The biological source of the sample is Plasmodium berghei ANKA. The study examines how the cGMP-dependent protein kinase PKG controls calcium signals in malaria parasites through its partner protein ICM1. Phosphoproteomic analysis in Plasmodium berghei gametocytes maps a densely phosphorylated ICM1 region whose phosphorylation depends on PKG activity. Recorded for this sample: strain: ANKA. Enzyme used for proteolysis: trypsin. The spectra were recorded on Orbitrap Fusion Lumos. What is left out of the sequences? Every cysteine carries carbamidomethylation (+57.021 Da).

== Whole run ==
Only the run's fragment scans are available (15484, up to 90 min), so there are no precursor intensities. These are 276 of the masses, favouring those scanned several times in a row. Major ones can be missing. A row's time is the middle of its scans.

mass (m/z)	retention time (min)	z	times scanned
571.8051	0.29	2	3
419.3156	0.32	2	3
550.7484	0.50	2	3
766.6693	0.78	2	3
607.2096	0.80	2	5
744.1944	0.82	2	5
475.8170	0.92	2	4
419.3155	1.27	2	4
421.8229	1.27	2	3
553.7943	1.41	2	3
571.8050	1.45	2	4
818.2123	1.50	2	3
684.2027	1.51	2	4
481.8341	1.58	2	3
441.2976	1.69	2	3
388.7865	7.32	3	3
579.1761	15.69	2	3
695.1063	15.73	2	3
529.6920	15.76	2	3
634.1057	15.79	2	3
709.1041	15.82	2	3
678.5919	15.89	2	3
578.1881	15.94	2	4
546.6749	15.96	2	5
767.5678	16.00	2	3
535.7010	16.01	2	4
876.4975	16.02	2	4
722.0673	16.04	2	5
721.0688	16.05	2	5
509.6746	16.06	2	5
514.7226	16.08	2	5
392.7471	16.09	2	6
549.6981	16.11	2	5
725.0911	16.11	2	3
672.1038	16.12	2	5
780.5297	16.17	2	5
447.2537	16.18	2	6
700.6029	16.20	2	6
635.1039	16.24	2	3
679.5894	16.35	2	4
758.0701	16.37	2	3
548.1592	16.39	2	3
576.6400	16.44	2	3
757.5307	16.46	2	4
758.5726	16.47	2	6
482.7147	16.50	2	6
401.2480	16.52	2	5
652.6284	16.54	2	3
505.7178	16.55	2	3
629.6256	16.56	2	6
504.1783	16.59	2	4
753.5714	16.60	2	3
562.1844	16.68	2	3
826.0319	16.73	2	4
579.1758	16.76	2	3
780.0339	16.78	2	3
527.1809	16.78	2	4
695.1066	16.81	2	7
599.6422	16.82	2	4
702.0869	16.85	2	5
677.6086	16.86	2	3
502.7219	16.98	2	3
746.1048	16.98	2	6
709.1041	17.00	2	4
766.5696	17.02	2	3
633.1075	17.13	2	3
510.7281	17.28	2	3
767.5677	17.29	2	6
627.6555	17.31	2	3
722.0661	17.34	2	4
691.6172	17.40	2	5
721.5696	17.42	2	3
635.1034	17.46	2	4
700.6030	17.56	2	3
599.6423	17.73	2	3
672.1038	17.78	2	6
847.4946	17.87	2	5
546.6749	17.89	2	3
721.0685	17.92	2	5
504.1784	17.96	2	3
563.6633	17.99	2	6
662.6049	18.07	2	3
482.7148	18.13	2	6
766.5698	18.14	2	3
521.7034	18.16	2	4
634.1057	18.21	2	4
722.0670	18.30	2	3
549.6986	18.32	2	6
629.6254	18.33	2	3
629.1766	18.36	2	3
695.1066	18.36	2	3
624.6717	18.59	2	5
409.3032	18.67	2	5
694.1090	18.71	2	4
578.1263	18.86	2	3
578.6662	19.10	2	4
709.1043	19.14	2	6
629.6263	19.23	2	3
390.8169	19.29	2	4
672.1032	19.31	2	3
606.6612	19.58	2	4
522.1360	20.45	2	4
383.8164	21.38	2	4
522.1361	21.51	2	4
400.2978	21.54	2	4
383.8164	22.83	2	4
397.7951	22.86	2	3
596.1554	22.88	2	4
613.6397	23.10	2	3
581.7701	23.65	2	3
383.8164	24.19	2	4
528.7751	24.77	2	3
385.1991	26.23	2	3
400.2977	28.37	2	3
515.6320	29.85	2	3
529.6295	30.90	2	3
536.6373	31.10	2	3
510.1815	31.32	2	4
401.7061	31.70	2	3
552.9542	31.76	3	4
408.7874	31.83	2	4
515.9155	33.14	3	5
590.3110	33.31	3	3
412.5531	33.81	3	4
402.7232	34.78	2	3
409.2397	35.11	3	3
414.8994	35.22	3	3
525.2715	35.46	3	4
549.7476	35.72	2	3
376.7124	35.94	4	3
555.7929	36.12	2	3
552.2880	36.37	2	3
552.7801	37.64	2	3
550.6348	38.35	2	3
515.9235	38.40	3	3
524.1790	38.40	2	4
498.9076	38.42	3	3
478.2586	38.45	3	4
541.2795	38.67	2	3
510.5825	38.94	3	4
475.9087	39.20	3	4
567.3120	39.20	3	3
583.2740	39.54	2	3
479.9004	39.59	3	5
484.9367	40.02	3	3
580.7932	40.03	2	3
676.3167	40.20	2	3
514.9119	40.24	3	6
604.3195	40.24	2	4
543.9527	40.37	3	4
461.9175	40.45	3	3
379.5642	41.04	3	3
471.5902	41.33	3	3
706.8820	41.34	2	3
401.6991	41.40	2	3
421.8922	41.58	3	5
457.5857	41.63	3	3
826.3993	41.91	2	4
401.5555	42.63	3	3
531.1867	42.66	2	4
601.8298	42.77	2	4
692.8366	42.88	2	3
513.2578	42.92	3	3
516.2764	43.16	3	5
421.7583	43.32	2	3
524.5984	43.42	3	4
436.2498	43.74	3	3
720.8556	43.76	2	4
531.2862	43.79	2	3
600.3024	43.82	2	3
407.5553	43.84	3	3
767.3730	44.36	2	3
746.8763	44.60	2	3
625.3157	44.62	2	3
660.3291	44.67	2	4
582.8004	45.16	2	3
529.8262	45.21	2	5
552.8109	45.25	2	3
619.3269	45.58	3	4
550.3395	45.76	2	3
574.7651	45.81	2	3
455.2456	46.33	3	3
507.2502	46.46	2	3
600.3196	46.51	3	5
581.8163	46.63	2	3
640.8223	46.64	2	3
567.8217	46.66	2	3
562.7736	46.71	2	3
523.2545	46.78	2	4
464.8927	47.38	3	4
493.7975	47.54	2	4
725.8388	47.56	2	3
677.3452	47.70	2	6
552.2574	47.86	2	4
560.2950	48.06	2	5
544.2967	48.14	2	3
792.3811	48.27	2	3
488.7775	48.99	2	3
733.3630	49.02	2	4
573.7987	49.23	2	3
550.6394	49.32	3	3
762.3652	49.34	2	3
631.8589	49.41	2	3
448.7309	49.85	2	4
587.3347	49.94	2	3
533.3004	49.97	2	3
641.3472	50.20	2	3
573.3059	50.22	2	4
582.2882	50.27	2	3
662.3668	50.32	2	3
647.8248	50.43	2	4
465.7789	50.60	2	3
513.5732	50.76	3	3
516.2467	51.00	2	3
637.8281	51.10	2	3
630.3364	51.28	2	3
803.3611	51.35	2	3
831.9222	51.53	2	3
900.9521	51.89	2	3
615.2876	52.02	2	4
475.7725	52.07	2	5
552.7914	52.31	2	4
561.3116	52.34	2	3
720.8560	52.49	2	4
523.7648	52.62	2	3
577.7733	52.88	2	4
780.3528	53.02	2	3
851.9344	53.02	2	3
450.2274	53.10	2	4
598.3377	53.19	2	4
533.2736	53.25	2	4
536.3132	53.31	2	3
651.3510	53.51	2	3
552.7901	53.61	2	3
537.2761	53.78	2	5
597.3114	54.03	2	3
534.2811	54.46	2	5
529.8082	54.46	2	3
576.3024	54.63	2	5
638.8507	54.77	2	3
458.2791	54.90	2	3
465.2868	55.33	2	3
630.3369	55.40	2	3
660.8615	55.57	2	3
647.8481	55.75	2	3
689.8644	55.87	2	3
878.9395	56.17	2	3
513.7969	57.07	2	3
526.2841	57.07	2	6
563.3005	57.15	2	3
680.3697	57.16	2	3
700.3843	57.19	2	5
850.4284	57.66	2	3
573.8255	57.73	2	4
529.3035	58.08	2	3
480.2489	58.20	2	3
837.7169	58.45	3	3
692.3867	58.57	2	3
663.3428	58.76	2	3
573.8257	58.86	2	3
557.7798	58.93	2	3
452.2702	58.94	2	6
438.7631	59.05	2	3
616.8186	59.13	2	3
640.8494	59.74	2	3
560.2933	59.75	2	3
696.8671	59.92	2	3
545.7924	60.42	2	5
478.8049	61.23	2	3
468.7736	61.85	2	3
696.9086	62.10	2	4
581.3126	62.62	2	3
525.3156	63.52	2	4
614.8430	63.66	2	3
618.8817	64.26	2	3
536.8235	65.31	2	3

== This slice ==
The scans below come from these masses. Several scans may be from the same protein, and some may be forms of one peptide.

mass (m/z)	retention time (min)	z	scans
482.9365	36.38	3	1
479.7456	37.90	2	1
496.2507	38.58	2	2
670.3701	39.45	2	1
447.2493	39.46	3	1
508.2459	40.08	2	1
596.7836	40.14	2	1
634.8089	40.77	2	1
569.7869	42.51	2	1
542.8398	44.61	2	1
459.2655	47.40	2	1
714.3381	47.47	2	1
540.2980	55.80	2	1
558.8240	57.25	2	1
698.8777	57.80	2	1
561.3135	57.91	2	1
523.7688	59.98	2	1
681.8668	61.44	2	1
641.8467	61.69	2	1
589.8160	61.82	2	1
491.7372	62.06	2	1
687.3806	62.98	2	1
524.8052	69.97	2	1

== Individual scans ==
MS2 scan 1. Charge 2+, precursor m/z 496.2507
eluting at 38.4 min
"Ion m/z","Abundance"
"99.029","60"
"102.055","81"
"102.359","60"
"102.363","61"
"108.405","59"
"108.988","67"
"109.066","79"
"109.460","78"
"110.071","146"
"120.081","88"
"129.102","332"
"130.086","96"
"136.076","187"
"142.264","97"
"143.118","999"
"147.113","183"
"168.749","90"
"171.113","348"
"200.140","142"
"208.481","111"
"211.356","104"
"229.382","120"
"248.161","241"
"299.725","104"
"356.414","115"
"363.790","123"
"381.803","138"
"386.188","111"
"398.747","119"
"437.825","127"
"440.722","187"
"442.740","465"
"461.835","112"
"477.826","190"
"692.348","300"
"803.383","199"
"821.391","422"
Fragment annotation:
- y1+ +K, 147.113
- y2+ +T, 248.161
- y6+, 692.348
- y7+ +E, 821.391
- b2+ +GI, 171.113
- y1-H2O+, 129.102
- y1-NH3+, 130.086
- y7-H2O+, 803.383
- a2+, 143.118
- E immonium, 102.055
Call: GIETDLDTK - 99%
Source protein: Phosphoglycerate mutase, putative (PBANKA_0408400, A0A509AGA8)

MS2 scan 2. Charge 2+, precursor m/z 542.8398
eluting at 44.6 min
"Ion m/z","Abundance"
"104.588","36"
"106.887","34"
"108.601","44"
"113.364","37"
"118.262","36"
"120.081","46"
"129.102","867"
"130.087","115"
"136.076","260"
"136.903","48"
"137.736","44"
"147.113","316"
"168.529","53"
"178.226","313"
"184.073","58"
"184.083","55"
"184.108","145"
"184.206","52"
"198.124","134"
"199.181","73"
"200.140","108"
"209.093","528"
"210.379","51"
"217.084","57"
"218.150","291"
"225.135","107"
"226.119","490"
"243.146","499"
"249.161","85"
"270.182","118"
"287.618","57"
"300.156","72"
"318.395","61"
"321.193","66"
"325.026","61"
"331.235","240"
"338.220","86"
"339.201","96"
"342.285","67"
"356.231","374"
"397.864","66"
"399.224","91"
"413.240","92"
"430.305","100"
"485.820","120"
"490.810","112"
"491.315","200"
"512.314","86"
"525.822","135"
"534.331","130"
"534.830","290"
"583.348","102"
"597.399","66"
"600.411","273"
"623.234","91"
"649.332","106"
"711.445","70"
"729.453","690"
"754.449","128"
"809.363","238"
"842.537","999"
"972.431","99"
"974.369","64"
Fragment annotation:
- y1+ +K, 147.113
- y2+ +A, 218.150
- y3+ +L, 331.235
- y4+ +V, 430.305
- y6+ +GL, 600.411
- y7+ +E, 729.453
- y8+ +I, 842.537
- y9++ +K, 485.820
- b2+ +NK, 243.146
- b3+ +I, 356.231
- b7+, 754.449
- y1-H2O+, 129.102
- y1-NH3+, 130.087
- y2-H2O+, 200.140
- y7-H2O+, 711.445
- b2-H2O+, 225.135
- b2-NH3+, 226.119
- b3-H2O+, 338.220
- b3-NH3+, 339.201
- precursor-NH3++, 534.331
- GLV internal, 270.182
- IEG internal, 300.156
- EGLV internal, 399.224
- IEGL internal, 413.240
Call: NKIEGLVLAK - 99%
Source protein: Phosphoglycerate mutase, putative (PBANKA_0408400, A0A509AGA8)

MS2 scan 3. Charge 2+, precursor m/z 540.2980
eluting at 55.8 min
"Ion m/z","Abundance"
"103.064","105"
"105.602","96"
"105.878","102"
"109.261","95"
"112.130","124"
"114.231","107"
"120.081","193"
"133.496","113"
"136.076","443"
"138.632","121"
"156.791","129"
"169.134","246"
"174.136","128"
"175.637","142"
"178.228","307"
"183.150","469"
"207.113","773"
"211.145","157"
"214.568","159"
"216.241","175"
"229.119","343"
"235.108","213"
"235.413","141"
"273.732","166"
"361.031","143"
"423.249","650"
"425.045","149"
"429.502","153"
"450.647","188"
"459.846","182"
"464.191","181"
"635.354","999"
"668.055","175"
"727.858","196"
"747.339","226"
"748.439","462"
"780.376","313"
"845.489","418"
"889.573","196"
Fragment annotation:
- y5+, 635.354
- y6+ +I, 748.439
- y7+ +P, 845.489
- y7++, 423.249
- b2+ +YA, 235.108
- a2+, 207.113
- PI-CO internal, 183.150
- PI internal, 211.145
- F immonium, 120.081
- Y immonium, 136.076
Call: YAPILNNFK - 50% or another sequence or form - 50%
Source protein: Uncharacterized protein (PBANKA_1360700, A0A509API2), if the peptide is right

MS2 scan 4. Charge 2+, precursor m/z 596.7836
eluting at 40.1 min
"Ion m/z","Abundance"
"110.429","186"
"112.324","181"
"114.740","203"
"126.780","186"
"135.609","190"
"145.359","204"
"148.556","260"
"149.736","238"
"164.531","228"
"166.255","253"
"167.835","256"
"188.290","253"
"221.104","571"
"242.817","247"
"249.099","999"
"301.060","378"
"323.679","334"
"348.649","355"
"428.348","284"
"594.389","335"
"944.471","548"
Fragment annotation: none made
Call: not identified

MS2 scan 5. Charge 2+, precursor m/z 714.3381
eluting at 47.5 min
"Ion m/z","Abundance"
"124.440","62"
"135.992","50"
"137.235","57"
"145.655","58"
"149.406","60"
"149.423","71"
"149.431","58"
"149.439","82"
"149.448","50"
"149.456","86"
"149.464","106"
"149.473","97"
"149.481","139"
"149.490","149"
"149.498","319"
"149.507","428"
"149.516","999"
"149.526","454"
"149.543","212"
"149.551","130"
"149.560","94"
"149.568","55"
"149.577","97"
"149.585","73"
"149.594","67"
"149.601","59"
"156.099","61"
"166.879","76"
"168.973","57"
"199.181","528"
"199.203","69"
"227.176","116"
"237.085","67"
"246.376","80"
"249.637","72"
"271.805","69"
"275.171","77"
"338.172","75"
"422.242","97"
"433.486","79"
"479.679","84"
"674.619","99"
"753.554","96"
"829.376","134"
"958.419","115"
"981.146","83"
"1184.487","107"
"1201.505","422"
Fragment annotation:
- y2+ +QK, 275.171
- y3+ +F, 422.242
- y6+ +EDY, 829.376
- y7+ +E, 958.419
- y9+ +NE, 1201.505
- b2+ +II, 227.176
- y9-NH3+, 1184.487
- a2+, 199.181
Call: IINEEEDYFQK - 99%
Source protein: Serine/threonine protein kinase VPS15, putative (PBANKA_0707600, A0A509AHN7)

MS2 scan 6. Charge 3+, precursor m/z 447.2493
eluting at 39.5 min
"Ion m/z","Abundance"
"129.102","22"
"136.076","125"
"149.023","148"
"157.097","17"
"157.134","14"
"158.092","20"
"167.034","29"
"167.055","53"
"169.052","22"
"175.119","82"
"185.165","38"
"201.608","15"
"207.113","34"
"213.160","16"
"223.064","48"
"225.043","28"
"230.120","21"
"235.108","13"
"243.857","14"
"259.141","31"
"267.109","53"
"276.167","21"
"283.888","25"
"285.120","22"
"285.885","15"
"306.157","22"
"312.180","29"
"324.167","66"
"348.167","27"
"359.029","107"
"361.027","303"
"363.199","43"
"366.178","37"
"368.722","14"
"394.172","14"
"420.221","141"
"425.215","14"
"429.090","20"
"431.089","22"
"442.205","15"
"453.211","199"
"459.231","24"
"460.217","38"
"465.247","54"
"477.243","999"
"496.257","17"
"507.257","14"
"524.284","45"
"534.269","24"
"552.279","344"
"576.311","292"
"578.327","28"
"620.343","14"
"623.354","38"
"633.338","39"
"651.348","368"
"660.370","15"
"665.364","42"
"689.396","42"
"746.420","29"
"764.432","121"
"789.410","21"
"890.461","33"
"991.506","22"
Fragment annotation:
- y1+ +R, 175.119
- y2+ +T, 276.167
- y3+ +S, 363.199
- y4+ +G, 420.221
- y5+ +G, 477.243
- y6+ +V, 576.311
- y7+ +L, 689.396
- b3+ +SVH, 324.167
- b4+ +E, 453.211
- b5+ +V, 552.279
- b6+ +V, 651.348
- b7+ +L, 764.432
- y1-NH3+, 158.092
- y2-NH3+, 259.141
- y4-H2O++, 201.608
- y5-H2O+, 459.231
- y5-NH3+, 460.217
- y5-H2O++, 230.120
- b3-H2O+, 306.157
- b5-H2O+, 534.269
- b6-H2O+, 633.338
- b7-H2O+, 746.420
- a4+, 425.215
- a5+, 524.284
- a6+, 623.354
- VG-CO internal, 129.102
- VG internal, 157.097
- VL-CO internal, 185.165
- VL internal, 213.160
- HE internal, 267.109
- VHE-H2O internal, 348.167
- VHE internal, 366.178
- VHEV internal, 465.247
Call: SVHEVVLVGGSTR - 99%
Source protein: Heat shock 70 kDa protein (PBANKA_0711900, A0A509AK78)

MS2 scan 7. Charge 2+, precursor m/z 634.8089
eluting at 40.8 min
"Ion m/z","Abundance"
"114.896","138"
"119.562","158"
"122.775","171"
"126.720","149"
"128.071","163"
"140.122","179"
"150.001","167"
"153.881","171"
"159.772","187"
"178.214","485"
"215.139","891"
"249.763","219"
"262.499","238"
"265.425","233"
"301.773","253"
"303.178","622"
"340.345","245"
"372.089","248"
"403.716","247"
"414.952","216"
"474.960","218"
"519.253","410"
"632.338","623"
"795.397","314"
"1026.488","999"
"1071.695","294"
Fragment annotation:
- y2+ +QR, 303.178
- y4+ +TD, 519.253
- y5+ +I, 632.338
- y6+ +Y, 795.397
- y9+ +SGS, 1026.488
- a2+, 215.139
Call: EISGSYITDQR - 99%
Source protein: Phosphoglycerate mutase, putative (PBANKA_0408400, A0A509AGA8)

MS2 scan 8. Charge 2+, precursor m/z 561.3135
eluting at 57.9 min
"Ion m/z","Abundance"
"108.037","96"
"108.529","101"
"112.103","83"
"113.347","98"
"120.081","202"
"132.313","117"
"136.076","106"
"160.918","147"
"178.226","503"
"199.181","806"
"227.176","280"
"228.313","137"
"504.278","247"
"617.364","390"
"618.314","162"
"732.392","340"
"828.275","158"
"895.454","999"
Fragment annotation:
- y4+, 504.278
- y5+ +I, 617.364
- y6+ +D, 732.392
- y7+ +Y, 895.454
- b2+ +II, 227.176
- a2+, 199.181
- Y immonium, 136.076
Call: IIYDIIESR - 99%
Source protein: Uncharacterized protein (PBANKA_1360700, A0A509API2)

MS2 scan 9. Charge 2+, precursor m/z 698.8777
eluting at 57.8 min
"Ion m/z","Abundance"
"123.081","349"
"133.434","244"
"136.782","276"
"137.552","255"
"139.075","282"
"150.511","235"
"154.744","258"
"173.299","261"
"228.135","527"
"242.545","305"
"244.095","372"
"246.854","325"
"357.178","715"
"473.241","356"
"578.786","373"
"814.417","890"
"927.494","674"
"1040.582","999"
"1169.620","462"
Fragment annotation:
- y3+ +YYK, 473.241
- y6+ +NNI, 814.417
- y7+ +I, 927.494
- y8+ +L, 1040.582
- y9+ +E, 1169.620
- b2+ +IN, 228.135
- b3+ +E, 357.178
- NE internal, 244.095
Call: INELINNIYYK - 99%
Source protein: Phosphoglycerate mutase, putative (PBANKA_0408400, A0A509AGA8)

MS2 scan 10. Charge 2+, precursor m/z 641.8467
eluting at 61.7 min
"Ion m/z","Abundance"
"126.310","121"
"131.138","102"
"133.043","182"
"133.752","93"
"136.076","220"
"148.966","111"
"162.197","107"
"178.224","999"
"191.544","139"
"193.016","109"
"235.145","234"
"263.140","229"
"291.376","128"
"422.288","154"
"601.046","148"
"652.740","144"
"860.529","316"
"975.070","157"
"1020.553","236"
Fragment annotation:
- y7+, 860.529
- y8+ +C, 1020.553
- b2+ +VY, 263.140
- a2+, 235.145
- C(cam) immonium, 133.043
- Y immonium, 136.076
Call: VYCPYLLLNK - 60% or another sequence or form - 40%
Source protein: DNA polymerase (PBANKA_0501300, A0A509ADQ6), if the peptide is right

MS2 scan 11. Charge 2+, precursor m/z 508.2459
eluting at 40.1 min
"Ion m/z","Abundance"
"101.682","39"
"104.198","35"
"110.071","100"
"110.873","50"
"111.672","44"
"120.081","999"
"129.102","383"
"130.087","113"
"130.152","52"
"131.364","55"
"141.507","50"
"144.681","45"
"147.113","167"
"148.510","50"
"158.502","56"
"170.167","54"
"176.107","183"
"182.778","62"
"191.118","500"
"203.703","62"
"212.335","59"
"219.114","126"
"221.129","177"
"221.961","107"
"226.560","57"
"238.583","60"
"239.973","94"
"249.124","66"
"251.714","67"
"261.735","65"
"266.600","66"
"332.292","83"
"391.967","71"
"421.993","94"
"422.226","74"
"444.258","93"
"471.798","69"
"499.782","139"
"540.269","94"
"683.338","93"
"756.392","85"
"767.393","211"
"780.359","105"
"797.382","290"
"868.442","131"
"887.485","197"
Fragment annotation:
- y1+ +K, 147.113
- y4+ +STS, 422.226
- y6+ +FN, 683.338
- y7+ +N, 797.382
- b2+ +AF, 219.114
- y1-H2O+, 129.102
- y1-NH3+, 130.087
- y7-NH3+, 780.359
- a2+, 191.118
- F immonium, 120.081
Call: AFNFNSTSK - 99%
Source protein: Phosphoglycerate mutase, putative (PBANKA_0408400, A0A509AGA8)

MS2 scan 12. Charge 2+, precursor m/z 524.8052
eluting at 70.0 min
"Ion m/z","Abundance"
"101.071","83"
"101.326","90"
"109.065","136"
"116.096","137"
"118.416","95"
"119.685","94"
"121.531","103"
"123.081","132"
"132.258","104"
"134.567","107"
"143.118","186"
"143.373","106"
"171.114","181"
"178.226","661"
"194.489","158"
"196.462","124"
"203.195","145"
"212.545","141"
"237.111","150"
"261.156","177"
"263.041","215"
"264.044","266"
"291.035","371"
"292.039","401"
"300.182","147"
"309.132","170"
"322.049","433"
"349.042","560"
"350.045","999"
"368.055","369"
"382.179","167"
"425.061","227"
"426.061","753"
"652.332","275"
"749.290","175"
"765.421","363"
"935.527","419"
Fragment annotation:
- y2+ +NK, 261.156
- y5+ +DYL, 652.332
- y6+ +L, 765.421
- y8+ +GL, 935.527
- b2+ +IG, 171.114
- a2+, 143.118
Call: IGLLDYLNK - 99%
Source protein: Uncharacterized protein (PBANKA_1243900, A0A509AMM4)

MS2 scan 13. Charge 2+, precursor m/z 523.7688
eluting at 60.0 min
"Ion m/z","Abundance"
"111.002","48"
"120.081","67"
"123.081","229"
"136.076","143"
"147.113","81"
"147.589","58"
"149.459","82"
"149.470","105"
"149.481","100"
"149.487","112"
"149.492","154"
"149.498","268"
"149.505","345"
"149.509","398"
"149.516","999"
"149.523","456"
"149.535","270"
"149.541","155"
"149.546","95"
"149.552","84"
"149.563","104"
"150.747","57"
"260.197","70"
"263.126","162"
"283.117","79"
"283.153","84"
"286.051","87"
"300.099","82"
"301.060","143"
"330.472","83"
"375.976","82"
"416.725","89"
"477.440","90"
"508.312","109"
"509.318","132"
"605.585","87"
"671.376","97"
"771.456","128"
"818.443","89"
Fragment annotation:
- y1+ +K, 147.113
- y2+ +L, 260.197
- y4+ +TF, 508.312
- y5+ +Y, 671.376
- y6+ +F, 818.443
- F immonium, 120.081
- Y immonium, 136.076
Call: NNFYTFLK - 90%
Source protein: Uncharacterized protein (PBANKA_1360700, A0A509API2)

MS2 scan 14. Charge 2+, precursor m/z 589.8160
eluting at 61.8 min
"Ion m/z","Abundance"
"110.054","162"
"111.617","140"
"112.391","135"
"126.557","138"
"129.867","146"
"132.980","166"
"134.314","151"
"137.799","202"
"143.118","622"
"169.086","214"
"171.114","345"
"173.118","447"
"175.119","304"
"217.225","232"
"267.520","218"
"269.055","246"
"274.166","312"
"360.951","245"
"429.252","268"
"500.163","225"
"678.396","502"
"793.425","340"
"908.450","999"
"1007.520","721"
Fragment annotation:
- y1+ +R, 175.119
- y5+, 678.396
- y6+ +D, 793.425
- y7+ +D, 908.450
- y8+ +V, 1007.520
- b2+ +GI, 171.114
- a2+, 143.118
Call: GIVDDLNYIR via the M+1 peak - 99%
Source protein: Phosphoglycerate mutase, putative (PBANKA_0408400, A0A509AGA8)

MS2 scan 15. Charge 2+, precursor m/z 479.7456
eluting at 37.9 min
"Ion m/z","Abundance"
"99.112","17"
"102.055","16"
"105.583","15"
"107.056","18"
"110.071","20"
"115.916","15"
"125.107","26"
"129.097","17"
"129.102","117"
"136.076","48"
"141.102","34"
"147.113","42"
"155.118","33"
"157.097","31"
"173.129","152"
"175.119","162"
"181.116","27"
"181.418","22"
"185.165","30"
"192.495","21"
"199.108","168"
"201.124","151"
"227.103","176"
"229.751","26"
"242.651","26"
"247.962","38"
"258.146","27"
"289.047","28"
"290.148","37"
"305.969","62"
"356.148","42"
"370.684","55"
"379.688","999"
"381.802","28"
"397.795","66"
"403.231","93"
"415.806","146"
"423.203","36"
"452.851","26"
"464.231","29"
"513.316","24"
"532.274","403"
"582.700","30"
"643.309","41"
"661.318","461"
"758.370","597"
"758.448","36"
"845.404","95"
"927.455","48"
Fragment annotation:
- y1+ +R, 175.119
- y2+ +D, 290.148
- y3+ +I, 403.231
- y4+ +E, 532.274
- y5+ +E, 661.318
- y6+ +P, 758.370
- y6++, 379.688
- y7+ +S, 845.404
- y7++, 423.203
- b2+ +LS, 201.124
- y5-H2O+, 643.309
- y6-H2O++, 370.684
- a2+, 173.129
- PE-CO internal, 199.108
- PE internal, 227.103
- PEE internal, 356.148
- E immonium, 102.055
Call: LSPEEIDR - 99%
Source protein: Heat shock 70 kDa protein (PBANKA_0711900, A0A509AK78)

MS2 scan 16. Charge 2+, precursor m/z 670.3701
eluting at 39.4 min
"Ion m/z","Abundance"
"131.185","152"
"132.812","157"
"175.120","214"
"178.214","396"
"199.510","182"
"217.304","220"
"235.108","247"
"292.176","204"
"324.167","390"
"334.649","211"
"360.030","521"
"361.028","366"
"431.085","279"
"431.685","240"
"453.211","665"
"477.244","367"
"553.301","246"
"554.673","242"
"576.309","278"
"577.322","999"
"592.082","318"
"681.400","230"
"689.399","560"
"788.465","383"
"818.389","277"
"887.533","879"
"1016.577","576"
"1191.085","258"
The same neutral mass as scan 6, in a different charge state and at about the same time. Shared peaks include that scan's b3+, b4+, y1+, y5+, y6+ and y7+.
Fragment annotation:
- y1+ +R, 175.120
- y5+, 477.244
- y6+ +V, 576.309
- y7+ +L, 689.399
- y8+ +V, 788.465
- y9+ +V, 887.533
- y10+ +E, 1016.577
- y11++ +H, 577.322
- b3+ +SVH, 324.167
- b4+ +E, 453.211
Call: SVHEVVLVGGSTR - 99%
Source protein: Heat shock 70 kDa protein (PBANKA_0711900, A0A509AK78)

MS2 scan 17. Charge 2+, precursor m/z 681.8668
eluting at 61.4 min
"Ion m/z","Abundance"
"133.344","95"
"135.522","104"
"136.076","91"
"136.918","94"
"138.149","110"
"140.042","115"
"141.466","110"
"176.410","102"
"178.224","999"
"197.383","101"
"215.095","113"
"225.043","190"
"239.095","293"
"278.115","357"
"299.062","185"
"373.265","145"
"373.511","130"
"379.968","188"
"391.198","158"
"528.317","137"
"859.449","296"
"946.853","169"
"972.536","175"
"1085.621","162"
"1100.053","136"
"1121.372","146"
Fragment annotation:
- y7+, 859.449
- y8+ +L, 972.536
- y9+ +L, 1085.621
- b2+ +YN, 278.115
- b3+ +L, 391.198
- Y immonium, 136.076
Call: YNLLIEDIQNK - 90%
Source protein: Uncharacterized protein (PBANKA_1360700, A0A509API2)

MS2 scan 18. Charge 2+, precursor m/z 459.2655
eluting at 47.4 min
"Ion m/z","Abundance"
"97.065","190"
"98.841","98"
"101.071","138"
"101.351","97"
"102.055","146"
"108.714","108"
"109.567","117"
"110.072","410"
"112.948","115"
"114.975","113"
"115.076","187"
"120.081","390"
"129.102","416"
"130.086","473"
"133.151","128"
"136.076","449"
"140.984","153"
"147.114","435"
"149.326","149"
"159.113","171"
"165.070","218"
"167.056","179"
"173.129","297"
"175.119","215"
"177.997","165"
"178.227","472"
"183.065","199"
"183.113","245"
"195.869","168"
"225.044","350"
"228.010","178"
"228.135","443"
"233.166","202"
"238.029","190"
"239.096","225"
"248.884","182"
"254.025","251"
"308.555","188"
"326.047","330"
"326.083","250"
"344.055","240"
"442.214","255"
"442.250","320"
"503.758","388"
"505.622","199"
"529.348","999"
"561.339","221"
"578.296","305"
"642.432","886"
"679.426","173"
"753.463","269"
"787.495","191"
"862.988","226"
Fragment annotation: none made
Call: not identified

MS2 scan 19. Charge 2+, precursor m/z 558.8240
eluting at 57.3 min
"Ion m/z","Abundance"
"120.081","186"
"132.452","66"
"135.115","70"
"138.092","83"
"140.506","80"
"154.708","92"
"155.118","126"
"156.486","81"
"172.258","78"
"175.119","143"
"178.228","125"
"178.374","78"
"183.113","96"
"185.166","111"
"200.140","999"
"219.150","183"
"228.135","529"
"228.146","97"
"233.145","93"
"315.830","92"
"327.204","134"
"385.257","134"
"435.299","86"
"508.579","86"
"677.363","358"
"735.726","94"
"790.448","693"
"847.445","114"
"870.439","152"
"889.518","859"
Fragment annotation:
- y1+ +R, 175.119
- y3+ +PI, 385.257
- y5+ +YE, 677.363
- y6+ +I, 790.448
- y7+ +V, 889.518
- b2+ +NI, 228.135
- b3+ +V, 327.204
- a2+, 200.140
Call: NIVIYEPIR - 99%
Source protein: Phosphoglycerate mutase, putative (PBANKA_0408400, A0A509AGA8)

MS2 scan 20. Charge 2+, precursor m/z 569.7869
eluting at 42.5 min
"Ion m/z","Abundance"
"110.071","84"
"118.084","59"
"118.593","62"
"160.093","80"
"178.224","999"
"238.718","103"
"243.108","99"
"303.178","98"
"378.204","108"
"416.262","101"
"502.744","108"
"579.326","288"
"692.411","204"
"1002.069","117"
Fragment annotation:
- y2+ +QR, 303.178
- y3+ +L, 416.262
- y4+ +Y, 579.326
- y5+ +L, 692.411
- GGGA internal, 243.108
Call: GGGGAM(ox)LYLQR - 90%
Source protein: Uncharacterized protein (PBANKA_1243900, A0A509AMM4)

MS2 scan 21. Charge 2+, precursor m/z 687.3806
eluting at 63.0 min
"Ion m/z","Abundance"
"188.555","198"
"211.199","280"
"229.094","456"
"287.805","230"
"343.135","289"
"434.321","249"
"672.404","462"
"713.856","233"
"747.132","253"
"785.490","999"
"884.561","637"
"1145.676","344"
Fragment annotation:
- y6+, 672.404
- y7+ +I, 785.490
- y8+ +V, 884.561
- y10+ +NF, 1145.676
- b2+ +NN, 229.094
- b3+ +N, 343.135
Call: NNNFVIISSPLR - 90%
Source protein: Phosphoglycerate mutase, putative (PBANKA_0408400, A0A509AGA8)

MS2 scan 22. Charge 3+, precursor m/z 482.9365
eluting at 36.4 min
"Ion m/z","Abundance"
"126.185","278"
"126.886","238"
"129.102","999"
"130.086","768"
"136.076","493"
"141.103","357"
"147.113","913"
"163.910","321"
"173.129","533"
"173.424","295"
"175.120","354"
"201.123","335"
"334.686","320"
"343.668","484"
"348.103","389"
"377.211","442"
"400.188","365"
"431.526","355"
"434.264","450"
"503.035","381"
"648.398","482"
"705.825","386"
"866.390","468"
Fragment annotation: none made
Call: none found

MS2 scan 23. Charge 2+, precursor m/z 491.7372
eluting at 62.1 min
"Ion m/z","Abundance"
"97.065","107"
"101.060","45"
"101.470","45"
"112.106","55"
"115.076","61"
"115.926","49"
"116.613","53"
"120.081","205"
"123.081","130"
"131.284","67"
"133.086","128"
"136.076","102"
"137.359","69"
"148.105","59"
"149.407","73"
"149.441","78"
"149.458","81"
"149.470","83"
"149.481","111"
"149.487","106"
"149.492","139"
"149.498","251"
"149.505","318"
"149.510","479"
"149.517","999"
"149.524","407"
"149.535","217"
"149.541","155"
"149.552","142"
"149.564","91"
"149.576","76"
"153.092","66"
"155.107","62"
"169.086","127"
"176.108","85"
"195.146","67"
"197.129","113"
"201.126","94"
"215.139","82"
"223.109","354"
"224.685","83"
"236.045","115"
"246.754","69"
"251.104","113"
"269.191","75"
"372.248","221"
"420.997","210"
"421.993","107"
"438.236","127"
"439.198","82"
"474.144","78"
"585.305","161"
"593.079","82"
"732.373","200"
Fragment annotation:
- y4+, 438.236
- y5+ +F, 585.305
- y6+ +F, 732.373
- b2+ +SY, 251.104
- a2+, 223.109
- F immonium, 120.081
- Y immonium, 136.076
Call: SYFFGFSK - 90%
Source protein: Uncharacterized protein (PBANKA_0309200, A0A509AEB4)

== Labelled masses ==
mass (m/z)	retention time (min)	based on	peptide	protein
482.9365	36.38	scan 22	unknown	-
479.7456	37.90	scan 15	LSPEEIDR	Heat shock 70 kDa protein (A0A509AK78)
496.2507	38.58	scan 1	GIETDLDTK	Phosphoglycerate mutase, putative (A0A509AGA8)
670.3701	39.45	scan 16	SVHEVVLVGGSTR	Heat shock 70 kDa protein (A0A509AK78)
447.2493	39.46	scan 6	SVHEVVLVGGSTR	Heat shock 70 kDa protein (A0A509AK78)
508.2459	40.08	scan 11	AFNFNSTSK	Phosphoglycerate mutase, putative (A0A509AGA8)
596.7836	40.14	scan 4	unknown	-
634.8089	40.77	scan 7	EISGSYITDQR	Phosphoglycerate mutase, putative (A0A509AGA8)
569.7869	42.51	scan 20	GGGGAM(ox)LYLQR	Uncharacterized protein (A0A509AMM4)
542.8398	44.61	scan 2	NKIEGLVLAK	Phosphoglycerate mutase, putative (A0A509AGA8)
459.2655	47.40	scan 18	unknown	-
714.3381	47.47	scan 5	IINEEEDYFQK	Serine/threonine protein kinase VPS15, putative (A0A509AHN7)
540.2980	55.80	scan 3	YAPILNNFK (uncertain)	Uncharacterized protein (A0A509API2), if the peptide is right
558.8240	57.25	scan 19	NIVIYEPIR	Phosphoglycerate mutase, putative (A0A509AGA8)
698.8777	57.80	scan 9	INELINNIYYK	Phosphoglycerate mutase, putative (A0A509AGA8)
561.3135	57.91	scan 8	IIYDIIESR	Uncharacterized protein (A0A509API2)
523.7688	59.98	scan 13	NNFYTFLK	Uncharacterized protein (A0A509API2)
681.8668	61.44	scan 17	YNLLIEDIQNK	Uncharacterized protein (A0A509API2)
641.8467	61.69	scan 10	VYCPYLLLNK (uncertain)	DNA polymerase (A0A509ADQ6), if the peptide is right
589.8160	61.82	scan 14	GIVDDLNYIR via the M+1 peak	Phosphoglycerate mutase, putative (A0A509AGA8)
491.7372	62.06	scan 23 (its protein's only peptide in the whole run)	SYFFGFSK	Uncharacterized protein (A0A509AEB4) (rests on one peptide)
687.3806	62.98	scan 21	NNNFVIISSPLR	Phosphoglycerate mutase, putative (A0A509AGA8)
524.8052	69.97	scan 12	IGLLDYLNK	Uncharacterized protein (A0A509AMM4)

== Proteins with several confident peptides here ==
- Scans 1, 2, 7, 9, 11, 14, 19 and 21: 8 peptides of Phosphoglycerate mutase, putative (PBANKA_0408400, A0A509AGA8). These scans cover residues 145-155, 295-306, 321-340, 698-706, 952-961, 971-979 and 1040-1049 of its 1069 residues.
- Scans 6, 15 and 16: 2 peptides of Heat shock 70 kDa protein (PBANKA_0711900, A0A509AK78). These scans cover residues 342-354 and 522-529 of its 693 residues.
- Scans 8, 13 and 17: 3 peptides of Uncharacterized protein (PBANKA_1360700, A0A509API2). These scans cover residues 460-467, 1144-1152 and 1675-1685 of its 1755 residues. Scan 3 may belong here too.
- Scans 12 and 20: 2 peptides of Uncharacterized protein (PBANKA_1243900, A0A509AMM4). These scans cover residues 347-357 and 1385-1393 of its 1522 residues.